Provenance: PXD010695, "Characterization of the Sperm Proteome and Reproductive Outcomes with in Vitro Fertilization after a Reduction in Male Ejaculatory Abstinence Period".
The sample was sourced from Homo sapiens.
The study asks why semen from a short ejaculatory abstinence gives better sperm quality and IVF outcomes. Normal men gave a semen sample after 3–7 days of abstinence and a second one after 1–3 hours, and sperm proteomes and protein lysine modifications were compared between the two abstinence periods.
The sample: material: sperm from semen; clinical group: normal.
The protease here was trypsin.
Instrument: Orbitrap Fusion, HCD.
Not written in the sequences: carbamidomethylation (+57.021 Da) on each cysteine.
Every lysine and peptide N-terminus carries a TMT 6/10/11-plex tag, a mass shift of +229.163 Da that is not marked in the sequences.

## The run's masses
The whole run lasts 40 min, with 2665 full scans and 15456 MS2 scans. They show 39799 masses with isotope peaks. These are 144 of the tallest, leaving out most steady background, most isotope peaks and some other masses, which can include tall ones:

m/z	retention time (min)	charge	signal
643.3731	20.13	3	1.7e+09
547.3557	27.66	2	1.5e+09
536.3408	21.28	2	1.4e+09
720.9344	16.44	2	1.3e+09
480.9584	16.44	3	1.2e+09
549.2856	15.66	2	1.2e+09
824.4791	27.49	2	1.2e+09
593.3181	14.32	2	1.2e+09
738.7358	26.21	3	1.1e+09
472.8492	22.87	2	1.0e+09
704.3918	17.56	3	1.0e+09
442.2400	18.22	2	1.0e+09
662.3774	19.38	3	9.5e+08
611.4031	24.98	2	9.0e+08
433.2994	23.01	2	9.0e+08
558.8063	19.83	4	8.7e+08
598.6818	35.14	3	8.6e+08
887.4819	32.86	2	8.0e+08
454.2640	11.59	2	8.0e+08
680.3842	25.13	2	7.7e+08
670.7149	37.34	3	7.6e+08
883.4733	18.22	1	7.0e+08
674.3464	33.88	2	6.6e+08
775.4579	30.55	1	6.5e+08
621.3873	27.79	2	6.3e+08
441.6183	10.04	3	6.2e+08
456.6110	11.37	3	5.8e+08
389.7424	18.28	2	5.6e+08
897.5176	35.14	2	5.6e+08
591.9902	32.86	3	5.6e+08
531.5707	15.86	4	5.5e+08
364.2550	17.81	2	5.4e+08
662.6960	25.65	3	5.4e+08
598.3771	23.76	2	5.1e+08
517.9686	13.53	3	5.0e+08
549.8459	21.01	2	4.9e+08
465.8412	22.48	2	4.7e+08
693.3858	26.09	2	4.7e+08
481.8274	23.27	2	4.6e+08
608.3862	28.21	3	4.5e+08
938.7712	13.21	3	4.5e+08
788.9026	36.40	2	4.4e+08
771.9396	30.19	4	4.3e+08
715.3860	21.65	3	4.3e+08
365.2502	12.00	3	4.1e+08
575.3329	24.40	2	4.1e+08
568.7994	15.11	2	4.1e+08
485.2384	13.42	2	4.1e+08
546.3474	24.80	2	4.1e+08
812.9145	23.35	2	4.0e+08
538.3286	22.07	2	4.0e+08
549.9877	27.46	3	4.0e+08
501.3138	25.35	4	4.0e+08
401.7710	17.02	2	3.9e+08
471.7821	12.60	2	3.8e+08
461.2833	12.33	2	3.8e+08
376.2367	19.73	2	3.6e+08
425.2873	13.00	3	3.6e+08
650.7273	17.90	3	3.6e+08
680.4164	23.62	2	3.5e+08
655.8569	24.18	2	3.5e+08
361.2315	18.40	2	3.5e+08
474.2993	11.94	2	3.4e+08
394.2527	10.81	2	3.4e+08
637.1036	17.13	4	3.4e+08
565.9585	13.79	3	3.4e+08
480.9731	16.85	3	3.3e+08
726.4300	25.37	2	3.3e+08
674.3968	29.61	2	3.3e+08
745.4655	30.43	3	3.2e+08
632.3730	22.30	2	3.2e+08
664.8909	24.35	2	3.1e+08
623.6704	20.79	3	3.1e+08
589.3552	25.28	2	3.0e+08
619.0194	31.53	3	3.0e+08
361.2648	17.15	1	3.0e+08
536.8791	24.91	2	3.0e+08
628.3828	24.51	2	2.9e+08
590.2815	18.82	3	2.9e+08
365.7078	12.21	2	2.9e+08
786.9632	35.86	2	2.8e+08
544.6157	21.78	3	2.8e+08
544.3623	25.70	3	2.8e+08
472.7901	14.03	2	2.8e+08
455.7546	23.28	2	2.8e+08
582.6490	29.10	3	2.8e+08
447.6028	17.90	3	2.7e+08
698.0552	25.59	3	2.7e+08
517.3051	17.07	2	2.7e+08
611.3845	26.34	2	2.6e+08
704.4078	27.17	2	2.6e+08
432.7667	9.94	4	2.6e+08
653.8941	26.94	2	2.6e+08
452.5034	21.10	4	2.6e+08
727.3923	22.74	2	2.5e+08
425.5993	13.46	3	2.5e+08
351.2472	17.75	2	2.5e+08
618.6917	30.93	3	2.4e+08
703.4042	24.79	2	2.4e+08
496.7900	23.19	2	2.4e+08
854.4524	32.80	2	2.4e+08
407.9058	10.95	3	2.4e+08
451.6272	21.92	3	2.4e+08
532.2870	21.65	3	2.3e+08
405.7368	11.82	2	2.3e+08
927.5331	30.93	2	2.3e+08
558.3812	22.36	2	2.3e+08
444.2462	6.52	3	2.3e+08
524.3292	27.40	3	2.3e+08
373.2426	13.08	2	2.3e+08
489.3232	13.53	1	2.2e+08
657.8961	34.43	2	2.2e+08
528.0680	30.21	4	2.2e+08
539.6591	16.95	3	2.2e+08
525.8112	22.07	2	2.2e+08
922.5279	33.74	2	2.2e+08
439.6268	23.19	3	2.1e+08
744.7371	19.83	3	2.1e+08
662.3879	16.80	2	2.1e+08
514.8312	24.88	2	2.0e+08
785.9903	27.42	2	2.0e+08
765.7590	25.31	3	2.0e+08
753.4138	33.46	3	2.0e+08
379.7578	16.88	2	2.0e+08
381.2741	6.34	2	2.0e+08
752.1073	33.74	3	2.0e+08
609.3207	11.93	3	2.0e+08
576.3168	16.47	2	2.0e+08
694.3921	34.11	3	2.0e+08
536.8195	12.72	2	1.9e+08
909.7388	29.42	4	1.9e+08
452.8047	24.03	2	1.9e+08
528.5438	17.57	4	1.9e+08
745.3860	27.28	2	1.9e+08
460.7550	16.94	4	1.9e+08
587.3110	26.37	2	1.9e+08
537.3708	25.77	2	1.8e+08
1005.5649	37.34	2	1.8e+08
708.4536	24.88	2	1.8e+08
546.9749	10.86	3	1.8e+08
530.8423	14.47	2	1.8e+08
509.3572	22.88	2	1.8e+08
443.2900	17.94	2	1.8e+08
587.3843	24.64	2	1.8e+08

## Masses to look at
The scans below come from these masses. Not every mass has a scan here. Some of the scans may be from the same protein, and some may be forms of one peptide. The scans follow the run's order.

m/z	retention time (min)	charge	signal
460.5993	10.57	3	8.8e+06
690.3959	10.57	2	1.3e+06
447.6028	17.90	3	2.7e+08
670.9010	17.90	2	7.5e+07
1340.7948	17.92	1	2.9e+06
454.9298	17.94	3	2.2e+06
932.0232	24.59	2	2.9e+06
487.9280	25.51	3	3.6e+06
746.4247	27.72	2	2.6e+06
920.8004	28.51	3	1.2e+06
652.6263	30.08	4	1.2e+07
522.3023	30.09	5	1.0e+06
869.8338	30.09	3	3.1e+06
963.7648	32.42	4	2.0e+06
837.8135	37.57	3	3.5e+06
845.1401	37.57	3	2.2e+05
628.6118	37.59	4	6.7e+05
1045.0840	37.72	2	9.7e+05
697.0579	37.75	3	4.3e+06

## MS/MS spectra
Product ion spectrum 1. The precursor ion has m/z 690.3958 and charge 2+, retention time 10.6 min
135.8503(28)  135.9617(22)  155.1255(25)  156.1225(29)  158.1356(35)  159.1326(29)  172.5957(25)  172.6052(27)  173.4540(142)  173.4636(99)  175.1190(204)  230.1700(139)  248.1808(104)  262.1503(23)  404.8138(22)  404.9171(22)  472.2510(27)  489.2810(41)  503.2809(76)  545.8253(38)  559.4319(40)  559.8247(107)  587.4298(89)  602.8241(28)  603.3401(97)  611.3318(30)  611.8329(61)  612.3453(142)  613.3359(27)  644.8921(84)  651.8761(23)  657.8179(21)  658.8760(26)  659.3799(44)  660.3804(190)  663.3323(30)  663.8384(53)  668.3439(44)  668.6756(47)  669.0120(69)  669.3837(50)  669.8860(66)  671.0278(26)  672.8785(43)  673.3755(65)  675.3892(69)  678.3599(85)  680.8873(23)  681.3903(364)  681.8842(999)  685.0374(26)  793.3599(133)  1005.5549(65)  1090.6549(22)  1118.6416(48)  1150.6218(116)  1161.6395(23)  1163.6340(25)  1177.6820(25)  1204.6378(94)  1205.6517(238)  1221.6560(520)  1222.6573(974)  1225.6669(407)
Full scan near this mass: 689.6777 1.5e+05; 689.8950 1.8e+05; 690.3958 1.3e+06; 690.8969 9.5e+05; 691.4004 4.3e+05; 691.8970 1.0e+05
Interpretation: KGSCNLSR (prob. 95%)
Fragment assignments: 175.1190 = y1, 230.1700 = whole tag, 262.1503 = y2, 472.2510 = y4-NH3, 489.2810 = y4, 503.2809 = b5++, 559.4319 = a1, 559.8247 = b6++, 587.4298 = b1, 603.3401 = b7++, 681.3903 = prec-H2O++, 681.8842 = prec-NH3++, 793.3599 = y7, 1005.5549 = b5, 1118.6416 = b6, 1177.6820 = a7, 1205.6517 = b7

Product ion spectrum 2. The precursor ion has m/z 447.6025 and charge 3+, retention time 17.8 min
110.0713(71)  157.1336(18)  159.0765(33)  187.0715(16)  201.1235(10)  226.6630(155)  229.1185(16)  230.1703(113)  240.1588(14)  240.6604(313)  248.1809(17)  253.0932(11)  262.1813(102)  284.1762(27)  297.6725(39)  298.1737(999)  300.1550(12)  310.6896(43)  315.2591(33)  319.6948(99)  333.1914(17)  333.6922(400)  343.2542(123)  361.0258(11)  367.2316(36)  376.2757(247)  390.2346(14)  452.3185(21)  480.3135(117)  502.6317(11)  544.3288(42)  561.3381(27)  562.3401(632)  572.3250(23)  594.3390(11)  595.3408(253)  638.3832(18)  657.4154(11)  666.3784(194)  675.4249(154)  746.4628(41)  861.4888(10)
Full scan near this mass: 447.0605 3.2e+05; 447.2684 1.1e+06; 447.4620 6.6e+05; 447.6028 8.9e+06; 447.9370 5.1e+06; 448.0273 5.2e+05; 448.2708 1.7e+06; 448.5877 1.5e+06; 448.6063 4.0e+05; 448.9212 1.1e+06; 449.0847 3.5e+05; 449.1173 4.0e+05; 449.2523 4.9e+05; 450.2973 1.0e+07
Interpretation: LHDALDAK (prob. 99%)
Fragment assignments: 110.0713 = imm(H), 159.0765 = internal DA-CO, 187.0715 = internal DA, 201.1235 = internal LD-CO, 229.1185 = internal LD, 230.1703 = whole tag, 240.6604 = b2++, 253.0932 = internal HD, 298.1737 = b3++, 300.1550 = internal DAL, 315.2591 = a1, 333.6922 = b4++, 343.2542 = b1, 376.2757 = y1, 390.2346 = b5++, 452.3185 = a2, 480.3135 = b2, 544.3288 = y3-H2O, 562.3401 = y3, 595.3408 = b3, 638.3832 = a4, 657.4154 = y4-H2O, 666.3784 = b4, 675.4249 = y4, 746.4628 = y5, 861.4888 = y6

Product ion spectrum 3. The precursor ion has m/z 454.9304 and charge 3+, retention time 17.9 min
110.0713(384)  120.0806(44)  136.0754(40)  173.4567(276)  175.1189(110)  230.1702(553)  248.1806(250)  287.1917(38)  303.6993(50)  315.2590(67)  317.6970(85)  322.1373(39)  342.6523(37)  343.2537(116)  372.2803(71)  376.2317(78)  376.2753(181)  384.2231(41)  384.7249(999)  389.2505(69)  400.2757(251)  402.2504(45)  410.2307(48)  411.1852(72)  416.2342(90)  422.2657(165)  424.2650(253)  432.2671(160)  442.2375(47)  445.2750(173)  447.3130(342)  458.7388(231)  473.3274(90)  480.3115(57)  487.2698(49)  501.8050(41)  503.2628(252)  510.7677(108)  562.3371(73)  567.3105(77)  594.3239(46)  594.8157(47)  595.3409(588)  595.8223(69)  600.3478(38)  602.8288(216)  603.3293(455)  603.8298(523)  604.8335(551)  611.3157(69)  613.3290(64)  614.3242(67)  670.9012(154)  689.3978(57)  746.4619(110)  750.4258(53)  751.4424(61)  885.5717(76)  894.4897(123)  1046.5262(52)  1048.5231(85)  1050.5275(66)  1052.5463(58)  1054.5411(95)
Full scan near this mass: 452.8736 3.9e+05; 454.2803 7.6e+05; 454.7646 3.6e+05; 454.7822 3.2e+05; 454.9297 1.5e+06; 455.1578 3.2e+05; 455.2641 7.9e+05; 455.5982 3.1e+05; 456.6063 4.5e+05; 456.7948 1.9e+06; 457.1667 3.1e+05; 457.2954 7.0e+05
Compared with scan 2, this peptide measures about 21.98 Da heavier. Shared peaks include scan 2's b1, b2, b3 and y1.
Interpretation: LHDALDAK, carrying a sodium ion in place of a proton (+21.982 Da) at an undetermined site (prob. 90%)
Fragment assignments: 110.0713 = imm(H), 230.1702 = whole tag, 315.2590 = a1, 322.1373 = internal ALD[+21.9819], 343.2537 = b1, 376.2753 = y1, 384.7249 = y5++, 442.2375 = y6++, 447.3130 = y2, 458.7388 = b6++, 480.3115 = b2, 510.7677 = y7++, 595.3409 = b3, 750.4258 = y5-H2O

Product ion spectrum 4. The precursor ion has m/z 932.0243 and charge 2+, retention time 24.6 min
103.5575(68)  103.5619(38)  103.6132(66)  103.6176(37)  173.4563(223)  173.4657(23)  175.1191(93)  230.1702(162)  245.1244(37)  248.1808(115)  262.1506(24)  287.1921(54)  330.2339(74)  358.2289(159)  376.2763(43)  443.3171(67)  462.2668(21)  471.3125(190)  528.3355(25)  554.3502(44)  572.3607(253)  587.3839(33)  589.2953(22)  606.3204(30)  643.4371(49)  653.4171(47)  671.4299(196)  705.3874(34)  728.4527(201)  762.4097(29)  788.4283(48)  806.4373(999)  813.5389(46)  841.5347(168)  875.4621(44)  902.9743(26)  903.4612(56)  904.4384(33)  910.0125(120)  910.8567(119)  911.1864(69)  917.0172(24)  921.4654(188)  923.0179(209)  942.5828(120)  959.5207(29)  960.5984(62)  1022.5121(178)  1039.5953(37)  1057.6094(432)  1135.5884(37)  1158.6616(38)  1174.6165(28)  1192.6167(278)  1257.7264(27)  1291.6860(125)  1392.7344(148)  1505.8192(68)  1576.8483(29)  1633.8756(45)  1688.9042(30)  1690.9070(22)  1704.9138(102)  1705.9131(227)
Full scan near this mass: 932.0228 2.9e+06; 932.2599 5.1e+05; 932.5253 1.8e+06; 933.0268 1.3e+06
Interpretation: GALTVGITN[+0.9840]TVGSSISR (prob. 99%)
Fragment assignments: 175.1191 = y1, 230.1702 = whole tag, 245.1244 = y2-NH3, 262.1506 = y2, 287.1921 = b1, 330.2339 = a2, 358.2289 = b2, 443.3171 = a3, 462.2668 = y4, 471.3125 = b3, 554.3502 = b4-H2O, 572.3607 = b4, 589.2953 = y6-NH3, 606.3204 = y6, 643.4371 = a5, 653.4171 = b5-H2O, 671.4299 = b5, 705.3874 = y7, 728.4527 = b6, 788.4283 = y8-H2O, 806.4373 = y8, 813.5389 = a7, 841.5347 = b7, 903.4612 = y9-H2O, 904.4384 = y9-NH3, 921.4654 = y9, 923.0179 = prec-H2O++, 942.5828 = b8, 1022.5121 = y10, 1039.5953 = b9-H2O, 1057.6094 = b9, 1135.5884 = y11, 1158.6616 = b10, 1174.6165 = y12-H2O, 1192.6167 = y12, 1257.7264 = b11, 1291.6860 = y13, 1392.7344 = y14, 1505.8192 = y15, 1576.8483 = y16

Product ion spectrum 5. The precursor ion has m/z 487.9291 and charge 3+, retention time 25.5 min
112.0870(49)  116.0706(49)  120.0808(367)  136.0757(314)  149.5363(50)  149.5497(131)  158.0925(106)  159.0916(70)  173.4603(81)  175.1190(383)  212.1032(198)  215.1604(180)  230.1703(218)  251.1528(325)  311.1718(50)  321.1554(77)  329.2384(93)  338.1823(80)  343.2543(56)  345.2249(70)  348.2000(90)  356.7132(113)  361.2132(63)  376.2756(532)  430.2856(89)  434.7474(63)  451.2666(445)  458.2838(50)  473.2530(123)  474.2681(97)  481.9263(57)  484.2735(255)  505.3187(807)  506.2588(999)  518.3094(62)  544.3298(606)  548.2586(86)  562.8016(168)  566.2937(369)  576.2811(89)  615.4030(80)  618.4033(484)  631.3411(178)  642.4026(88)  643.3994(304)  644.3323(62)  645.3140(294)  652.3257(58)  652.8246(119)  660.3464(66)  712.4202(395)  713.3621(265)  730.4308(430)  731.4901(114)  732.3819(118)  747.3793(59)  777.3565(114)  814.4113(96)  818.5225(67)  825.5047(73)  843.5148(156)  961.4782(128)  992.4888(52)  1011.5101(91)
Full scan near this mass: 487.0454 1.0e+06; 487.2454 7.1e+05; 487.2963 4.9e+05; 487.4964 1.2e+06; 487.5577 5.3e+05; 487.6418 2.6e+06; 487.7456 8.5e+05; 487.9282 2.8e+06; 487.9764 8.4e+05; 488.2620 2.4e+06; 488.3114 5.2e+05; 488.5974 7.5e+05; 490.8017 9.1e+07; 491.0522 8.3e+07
Interpretation: RDFTFDLYR (prob. 99%)
Fragment assignments: 112.0870 = imm(R-NH3), 120.0808 = imm(F), 136.0757 = imm(Y), 158.0925 = y1-NH3, 175.1190 = y1, 230.1703 = whole tag, 251.1528 = b2++, 321.1554 = y2-NH3, 338.1823 = y2, 451.2666 = y3, 481.9263 = prec-H2O+++, 484.2735 = b2-NH3, 506.2588 = b6++, 562.8016 = b7++, 566.2937 = y4, 631.3411 = b3-NH3, 644.3323 = b8++, 713.3621 = y5, 732.3819 = b4-NH3, 814.4113 = y6, 961.4782 = y7, 1011.5101 = b6

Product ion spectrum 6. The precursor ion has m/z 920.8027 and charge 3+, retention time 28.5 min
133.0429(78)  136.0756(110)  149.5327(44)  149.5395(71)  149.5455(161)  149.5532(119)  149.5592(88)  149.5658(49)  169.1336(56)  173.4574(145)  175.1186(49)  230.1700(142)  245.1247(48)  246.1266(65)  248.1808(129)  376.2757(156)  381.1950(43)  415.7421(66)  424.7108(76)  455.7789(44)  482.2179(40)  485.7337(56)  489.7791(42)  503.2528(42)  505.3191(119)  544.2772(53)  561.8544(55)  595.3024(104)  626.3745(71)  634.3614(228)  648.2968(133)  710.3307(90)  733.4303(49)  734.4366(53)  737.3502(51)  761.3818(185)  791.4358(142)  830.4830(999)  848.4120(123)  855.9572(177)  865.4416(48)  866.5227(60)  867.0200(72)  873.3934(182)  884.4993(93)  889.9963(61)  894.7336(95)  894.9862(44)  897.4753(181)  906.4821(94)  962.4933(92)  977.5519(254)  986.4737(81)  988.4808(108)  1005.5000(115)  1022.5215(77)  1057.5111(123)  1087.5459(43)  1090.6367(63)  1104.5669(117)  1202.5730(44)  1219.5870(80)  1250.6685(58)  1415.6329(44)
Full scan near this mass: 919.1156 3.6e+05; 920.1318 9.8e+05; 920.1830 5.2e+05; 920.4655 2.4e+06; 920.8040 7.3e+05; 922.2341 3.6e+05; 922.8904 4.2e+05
Interpretation: GSCN[+0.9840]LSRVDSTTCLFPVEEK with an M+2 precursor (prob. 45%); or GSCNLSRVDSTTCLFPVEEK with an M+3 precursor (prob. 45%)
The 1 Da shift has two readings: isotope or deamidation.
Fragment assignments under the best match: 133.0429 = imm(C(cam)), 230.1700 = whole tag, 376.2757 = y1, 415.7421 = y5++, 503.2528 = b7++, 505.3191 = y2, 544.2772 = b8-NH3++, 634.3614 = y3, 733.4303 = y4, 734.4366 = y4 13C, 830.4830 = y5, 977.5519 = y6, 988.4808 = b7-NH3, 1005.5000 = b7, 1087.5459 = b8-NH3, 1090.6367 = y7, 1104.5669 = b8, 1202.5730 = b9-NH3, 1219.5870 = b9, 1250.6685 = y8

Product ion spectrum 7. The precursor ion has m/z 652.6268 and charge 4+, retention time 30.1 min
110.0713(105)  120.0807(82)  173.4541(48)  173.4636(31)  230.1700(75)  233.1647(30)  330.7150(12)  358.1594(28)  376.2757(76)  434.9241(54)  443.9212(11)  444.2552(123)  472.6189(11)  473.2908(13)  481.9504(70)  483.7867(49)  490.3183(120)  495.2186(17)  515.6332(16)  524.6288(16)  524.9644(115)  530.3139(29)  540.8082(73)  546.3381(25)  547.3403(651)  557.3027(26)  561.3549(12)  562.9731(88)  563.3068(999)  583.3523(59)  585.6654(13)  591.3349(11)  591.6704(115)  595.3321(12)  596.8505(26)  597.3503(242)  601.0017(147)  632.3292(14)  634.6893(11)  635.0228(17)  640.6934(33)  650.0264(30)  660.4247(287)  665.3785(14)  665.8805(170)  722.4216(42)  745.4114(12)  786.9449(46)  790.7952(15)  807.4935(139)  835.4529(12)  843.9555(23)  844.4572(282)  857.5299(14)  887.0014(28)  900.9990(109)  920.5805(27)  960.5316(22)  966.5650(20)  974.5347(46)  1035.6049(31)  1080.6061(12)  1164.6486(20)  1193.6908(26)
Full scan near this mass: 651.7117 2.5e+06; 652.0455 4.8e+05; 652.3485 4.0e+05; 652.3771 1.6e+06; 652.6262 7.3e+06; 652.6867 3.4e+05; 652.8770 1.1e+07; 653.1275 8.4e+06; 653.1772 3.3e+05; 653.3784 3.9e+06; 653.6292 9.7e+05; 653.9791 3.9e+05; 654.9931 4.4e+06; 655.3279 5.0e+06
Interpretation: TKYDNLHLEDLFIGNK (prob. 99%)
Fragment assignments: 110.0713 = imm(H), 120.0807 = imm(F), 230.1700 = whole tag, 330.7150 = y4++, 358.1594 = internal LED, 376.2757 = y1, 444.2552 = b7+++, 473.2908 = y2-NH3, 481.9504 = b8+++, 483.7867 = b4++, 490.3183 = y2, 495.2186 = internal HLED, 524.9644 = b9+++, 530.3139 = y3-NH3, 540.8082 = b5++, 547.3403 = y3, 563.3068 = b10+++, 597.3503 = b6++, 601.0017 = b11+++, 650.0264 = b12+++, 660.4247 = y4, 665.8805 = b7++, 722.4216 = b8++, 786.9449 = b9++, 807.4935 = y5, 835.4529 = b10-H2O++, 844.4572 = b10++, 900.9990 = b11++, 920.5805 = y6, 966.5650 = b4, 974.5347 = b12++, 1035.6049 = y7, 1080.6061 = b5, 1164.6486 = y8, 1193.6908 = b6

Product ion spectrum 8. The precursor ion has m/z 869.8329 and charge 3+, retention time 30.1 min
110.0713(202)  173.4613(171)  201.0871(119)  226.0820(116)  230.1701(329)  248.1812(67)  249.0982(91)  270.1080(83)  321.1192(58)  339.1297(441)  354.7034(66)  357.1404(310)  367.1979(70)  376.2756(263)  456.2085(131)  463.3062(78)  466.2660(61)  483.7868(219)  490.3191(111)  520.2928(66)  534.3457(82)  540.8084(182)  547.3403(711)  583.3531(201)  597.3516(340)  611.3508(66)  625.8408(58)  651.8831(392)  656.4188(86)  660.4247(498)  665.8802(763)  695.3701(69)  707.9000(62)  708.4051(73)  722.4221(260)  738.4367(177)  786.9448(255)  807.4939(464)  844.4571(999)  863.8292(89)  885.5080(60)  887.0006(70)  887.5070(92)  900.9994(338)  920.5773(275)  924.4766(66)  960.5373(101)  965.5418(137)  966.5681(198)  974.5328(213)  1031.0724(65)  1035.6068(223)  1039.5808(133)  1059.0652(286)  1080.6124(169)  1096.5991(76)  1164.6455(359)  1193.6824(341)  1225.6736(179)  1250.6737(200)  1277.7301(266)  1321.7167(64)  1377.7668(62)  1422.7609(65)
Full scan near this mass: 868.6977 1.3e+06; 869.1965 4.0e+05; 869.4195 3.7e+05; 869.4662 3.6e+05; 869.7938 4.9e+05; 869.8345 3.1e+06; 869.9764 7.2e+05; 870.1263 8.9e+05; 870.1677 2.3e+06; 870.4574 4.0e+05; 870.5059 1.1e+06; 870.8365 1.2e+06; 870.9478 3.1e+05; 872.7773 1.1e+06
Same neutral mass as scan 7, in a different charge state and at about the same time. Shared peaks include scan 7's y1, y2, y3, y4, y5, y6, y7 and y8.
Interpretation: TKYDNLHLEDLFIGNK (prob. 98%)
Fragment assignments: 110.0713 = imm(H), 230.1701 = whole tag, 376.2756 = y1, 483.7868 = b4++, 490.3191 = y2, 540.8084 = b5++, 547.3403 = y3, 597.3516 = b6++, 660.4247 = y4, 665.8802 = b7++, 707.9000 = y10++, 708.4051 = y10++ 13C, 722.4221 = b8++, 786.9448 = b9++, 807.4939 = y5, 844.4571 = b10++, 863.8292 = prec-H2O+++, 900.9994 = b11++, 920.5773 = y6, 966.5681 = b4, 974.5328 = b12++, 1031.0724 = b13++, 1035.6068 = y7, 1080.6124 = b5, 1164.6455 = y8, 1277.7301 = y9

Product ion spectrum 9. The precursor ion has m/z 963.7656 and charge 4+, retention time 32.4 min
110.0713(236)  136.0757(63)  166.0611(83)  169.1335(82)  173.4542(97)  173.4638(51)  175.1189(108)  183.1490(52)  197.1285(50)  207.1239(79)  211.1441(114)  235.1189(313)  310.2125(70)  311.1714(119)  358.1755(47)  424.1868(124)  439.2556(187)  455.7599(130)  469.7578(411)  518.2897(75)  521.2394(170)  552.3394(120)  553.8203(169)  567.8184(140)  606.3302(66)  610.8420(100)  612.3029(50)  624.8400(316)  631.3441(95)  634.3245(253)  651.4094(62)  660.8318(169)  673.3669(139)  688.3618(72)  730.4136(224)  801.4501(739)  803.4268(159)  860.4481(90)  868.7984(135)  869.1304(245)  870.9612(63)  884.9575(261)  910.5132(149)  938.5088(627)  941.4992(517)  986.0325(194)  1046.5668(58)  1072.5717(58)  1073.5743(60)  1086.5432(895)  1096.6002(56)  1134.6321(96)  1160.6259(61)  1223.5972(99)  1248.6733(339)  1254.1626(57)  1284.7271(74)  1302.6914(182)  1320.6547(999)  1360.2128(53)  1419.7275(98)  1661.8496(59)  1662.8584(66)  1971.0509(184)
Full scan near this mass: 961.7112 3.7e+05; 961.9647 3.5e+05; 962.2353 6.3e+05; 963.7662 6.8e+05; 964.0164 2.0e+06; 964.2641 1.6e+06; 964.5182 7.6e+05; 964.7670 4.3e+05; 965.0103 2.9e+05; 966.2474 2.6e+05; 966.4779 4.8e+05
Interpretation: QCIVAHPVNPPYYIPLVELVPHPETAPTTVDR (prob. 98%)
Fragment assignments: 110.0713 = imm(H), 136.0757 = imm(Y), 169.1335 = internal PV-CO, 175.1189 = y1, 183.1490 = internal IP-CO, 197.1285 = internal PV, 207.1239 = internal HP-CO, 211.1441 = internal IP, 235.1189 = internal HP, 310.2125 = internal PLV, 311.1714 = internal PVN, 358.1755 = internal PPY, 424.1868 = internal PYY, 439.2556 = internal PLVE, 469.7578 = b6++, 518.2897 = b7++, 521.2394 = internal PPYY, 552.3394 = internal PLVEL, 567.8184 = b8++, 612.3029 = y11++, 624.8400 = b9++, 631.3441 = b3, 634.3245 = internal PPYYI, 651.4094 = internal PLVELV, 660.8318 = y12++, 673.3669 = b10++, 688.3618 = y6, 730.4136 = b4, 801.4501 = b5, 803.4268 = b12++, 860.4481 = y8, 868.7984 = y23+++, 869.1304 = y23+++ 13C, 884.9575 = b13++, 910.5132 = a6, 938.5088 = b6, 941.4992 = b14++, 986.0325 = y18++, 1046.5668 = b16++, 1086.5432 = y10, 1134.6321 = b8, 1160.6259 = b18++, 1223.5972 = y11, 1248.6733 = b9, 1254.1626 = y22++, 1302.6914 = y23++, 1320.6547 = y12, 1419.7275 = y13, 1661.8496 = y15, 1662.8584 = y15 13C, 1971.0509 = y18

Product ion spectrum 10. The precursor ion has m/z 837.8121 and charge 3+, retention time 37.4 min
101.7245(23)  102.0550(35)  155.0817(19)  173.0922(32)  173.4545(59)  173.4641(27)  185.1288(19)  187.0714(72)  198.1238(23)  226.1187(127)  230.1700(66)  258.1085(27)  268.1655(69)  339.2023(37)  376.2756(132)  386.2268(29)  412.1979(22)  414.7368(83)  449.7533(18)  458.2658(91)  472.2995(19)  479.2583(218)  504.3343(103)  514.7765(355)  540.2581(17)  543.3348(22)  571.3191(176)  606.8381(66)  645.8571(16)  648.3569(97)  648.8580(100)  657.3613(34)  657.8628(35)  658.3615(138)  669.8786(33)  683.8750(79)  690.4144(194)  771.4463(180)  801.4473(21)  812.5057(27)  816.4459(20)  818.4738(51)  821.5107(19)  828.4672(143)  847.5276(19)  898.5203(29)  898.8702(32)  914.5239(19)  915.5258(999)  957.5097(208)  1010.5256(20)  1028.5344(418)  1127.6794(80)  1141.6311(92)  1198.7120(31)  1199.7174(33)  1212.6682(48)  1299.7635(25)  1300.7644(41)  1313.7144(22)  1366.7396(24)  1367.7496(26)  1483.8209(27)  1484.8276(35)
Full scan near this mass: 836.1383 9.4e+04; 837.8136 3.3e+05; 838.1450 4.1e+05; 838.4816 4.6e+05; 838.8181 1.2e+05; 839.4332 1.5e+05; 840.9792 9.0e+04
Interpretation: EIADLGEALATAVIPQWQK (prob. 99%)
Fragment assignments: 102.0550 = imm(E), 155.0817 = internal AT-H2O, 173.0922 = internal AT, 185.1288 = internal IA, 187.0714 = internal AD, 198.1238 = internal PQ-CO, 226.1187 = internal PQ, 230.1700 = whole tag, 258.1085 = internal GEA, 339.2023 = internal IPQ, 376.2756 = y1, 412.1979 = internal PQW, 449.7533 = y5-NH3++, 458.2658 = y5++, 472.2995 = b2, 504.3343 = y2, 540.2581 = internal PQWQ, 543.3348 = b3, 658.3615 = b4, 690.4144 = y3, 771.4463 = b5, 801.4473 = y4-NH3, 818.4738 = y4, 828.4672 = b6, 915.5258 = y5, 957.5097 = b7, 1127.6794 = y7, 1141.6311 = b9, 1198.7120 = y8, 1199.7174 = y8 13C, 1212.6682 = b10, 1299.7635 = y9, 1313.7144 = b11, 1366.7396 = b12-H2O, 1367.7496 = b12-H2O 13C, 1483.8209 = b13, 1484.8276 = b13 13C

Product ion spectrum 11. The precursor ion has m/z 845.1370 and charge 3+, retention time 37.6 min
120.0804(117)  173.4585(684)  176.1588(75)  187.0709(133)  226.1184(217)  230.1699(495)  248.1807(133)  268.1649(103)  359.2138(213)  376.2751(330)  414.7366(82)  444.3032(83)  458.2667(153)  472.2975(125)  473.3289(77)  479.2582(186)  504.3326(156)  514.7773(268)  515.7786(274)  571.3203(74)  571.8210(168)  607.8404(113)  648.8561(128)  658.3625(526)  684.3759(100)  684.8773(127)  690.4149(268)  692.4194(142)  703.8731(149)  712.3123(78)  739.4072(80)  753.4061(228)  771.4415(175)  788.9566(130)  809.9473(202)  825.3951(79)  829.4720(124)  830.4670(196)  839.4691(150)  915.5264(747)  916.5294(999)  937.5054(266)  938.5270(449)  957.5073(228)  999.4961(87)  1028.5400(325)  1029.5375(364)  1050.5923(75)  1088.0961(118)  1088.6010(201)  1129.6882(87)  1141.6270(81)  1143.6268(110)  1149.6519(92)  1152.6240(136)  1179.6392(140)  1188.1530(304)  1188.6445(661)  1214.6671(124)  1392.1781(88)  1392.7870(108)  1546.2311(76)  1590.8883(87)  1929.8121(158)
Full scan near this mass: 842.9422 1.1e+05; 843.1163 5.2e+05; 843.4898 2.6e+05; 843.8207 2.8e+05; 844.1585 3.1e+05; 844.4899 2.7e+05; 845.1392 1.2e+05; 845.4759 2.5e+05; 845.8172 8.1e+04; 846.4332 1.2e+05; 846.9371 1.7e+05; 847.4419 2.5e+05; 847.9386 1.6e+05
Interpretation: unknown

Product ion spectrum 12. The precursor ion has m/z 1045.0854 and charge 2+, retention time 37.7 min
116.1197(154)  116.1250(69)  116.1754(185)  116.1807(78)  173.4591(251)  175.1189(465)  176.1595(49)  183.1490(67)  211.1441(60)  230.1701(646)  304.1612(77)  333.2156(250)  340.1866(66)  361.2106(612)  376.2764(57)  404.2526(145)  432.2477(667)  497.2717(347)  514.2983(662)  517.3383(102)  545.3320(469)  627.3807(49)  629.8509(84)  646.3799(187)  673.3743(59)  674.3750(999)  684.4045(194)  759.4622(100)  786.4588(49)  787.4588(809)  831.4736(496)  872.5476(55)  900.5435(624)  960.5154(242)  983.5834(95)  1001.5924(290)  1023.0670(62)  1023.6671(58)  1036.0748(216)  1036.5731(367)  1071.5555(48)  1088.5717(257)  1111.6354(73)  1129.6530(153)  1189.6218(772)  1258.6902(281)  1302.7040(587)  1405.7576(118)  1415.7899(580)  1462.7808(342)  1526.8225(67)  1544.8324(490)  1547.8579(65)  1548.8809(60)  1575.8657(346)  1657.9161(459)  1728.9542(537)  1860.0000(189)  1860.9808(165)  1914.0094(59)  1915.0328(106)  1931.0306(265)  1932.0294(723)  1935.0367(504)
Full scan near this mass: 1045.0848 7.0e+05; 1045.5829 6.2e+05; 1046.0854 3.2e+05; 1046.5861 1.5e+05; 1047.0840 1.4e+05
Interpretation: MALELLTQEFGIPIER (prob. 99%)
Fragment assignments: 175.1189 = y1, 183.1490 = internal IP-CO, 211.1441 = internal IP, 230.1701 = whole tag, 304.1612 = y2, 333.2156 = a1, 340.1866 = internal PIE, 361.2106 = b1, 404.2526 = a2, 432.2477 = b2, 497.2717 = y4-NH3, 514.2983 = y4, 517.3383 = a3, 545.3320 = b3, 627.3807 = y5, 646.3799 = a4, 674.3750 = b4, 684.4045 = y6, 759.4622 = a5, 787.4588 = b5, 831.4736 = y7, 872.5476 = a6, 900.5435 = b6, 960.5154 = y8, 983.5834 = b7-H2O, 1001.5924 = b7, 1036.0748 = prec-H2O++, 1036.5731 = prec-NH3++, 1071.5555 = y9-NH3, 1088.5717 = y9, 1111.6354 = b8-H2O, 1129.6530 = b8, 1189.6218 = y10, 1258.6902 = b9, 1302.7040 = y11, 1405.7576 = b10, 1415.7899 = y12, 1462.7808 = b11, 1526.8225 = y13-H2O, 1544.8324 = y13, 1575.8657 = b12, 1657.9161 = y14, 1728.9542 = y15, 1915.0328 = b15

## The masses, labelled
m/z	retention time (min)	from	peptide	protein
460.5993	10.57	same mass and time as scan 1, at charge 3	KGSCNLSR	GFPT1
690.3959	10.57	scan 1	KGSCNLSR	GFPT1
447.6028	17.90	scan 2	LHDALDAK	FH
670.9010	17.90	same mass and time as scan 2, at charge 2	LHDALDAK	FH
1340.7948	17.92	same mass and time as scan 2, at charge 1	LHDALDAK	FH
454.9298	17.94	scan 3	LHDALDAK + a sodium ion in place of a proton (+21.982 Da) (site open)	FH
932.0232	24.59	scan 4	GALTVGITN[+0.9840]TVGSSISR	GFPT1
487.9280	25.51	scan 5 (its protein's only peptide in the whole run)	RDFTFDLYR	SERPINA5 (rests on one peptide)
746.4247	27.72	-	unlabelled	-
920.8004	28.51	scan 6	GSCN[+0.9840]LSRVDSTTCLFPVEEK with an M+2 precursor (uncertain)	GFPT1
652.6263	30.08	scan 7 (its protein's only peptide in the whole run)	TKYDNLHLEDLFIGNK	NME7 (rests on one peptide)
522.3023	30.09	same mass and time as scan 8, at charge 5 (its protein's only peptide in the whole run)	TKYDNLHLEDLFIGNK	NME7 (rests on one peptide)
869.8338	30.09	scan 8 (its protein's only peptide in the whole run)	TKYDNLHLEDLFIGNK	NME7 (rests on one peptide)
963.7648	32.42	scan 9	QCIVAHPVNPPYYIPLVELVPHPETAPTTVDR	CRYL1
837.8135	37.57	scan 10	EIADLGEALATAVIPQWQK	AARS1
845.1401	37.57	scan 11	unlabelled	-
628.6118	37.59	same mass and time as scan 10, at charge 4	EIADLGEALATAVIPQWQK	AARS1
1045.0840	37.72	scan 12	MALELLTQEFGIPIER	AARS1
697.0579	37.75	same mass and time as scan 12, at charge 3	MALELLTQEFGIPIER	AARS1

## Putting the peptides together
- Scans 1, 4 and 6: 3 peptides of Glutamine--fructose-6-phosphate aminotransferase [isomerizing] 1 (GFPT1, Q06210). These scans cover residues 251-271 and 458-474 of its 699 residues.
- Scans 10 and 12: 2 peptides of Alanine--tRNA ligase, cytoplasmic (AARS1, P49588). These scans cover residues 117-132 and 794-812 of its 968 residues.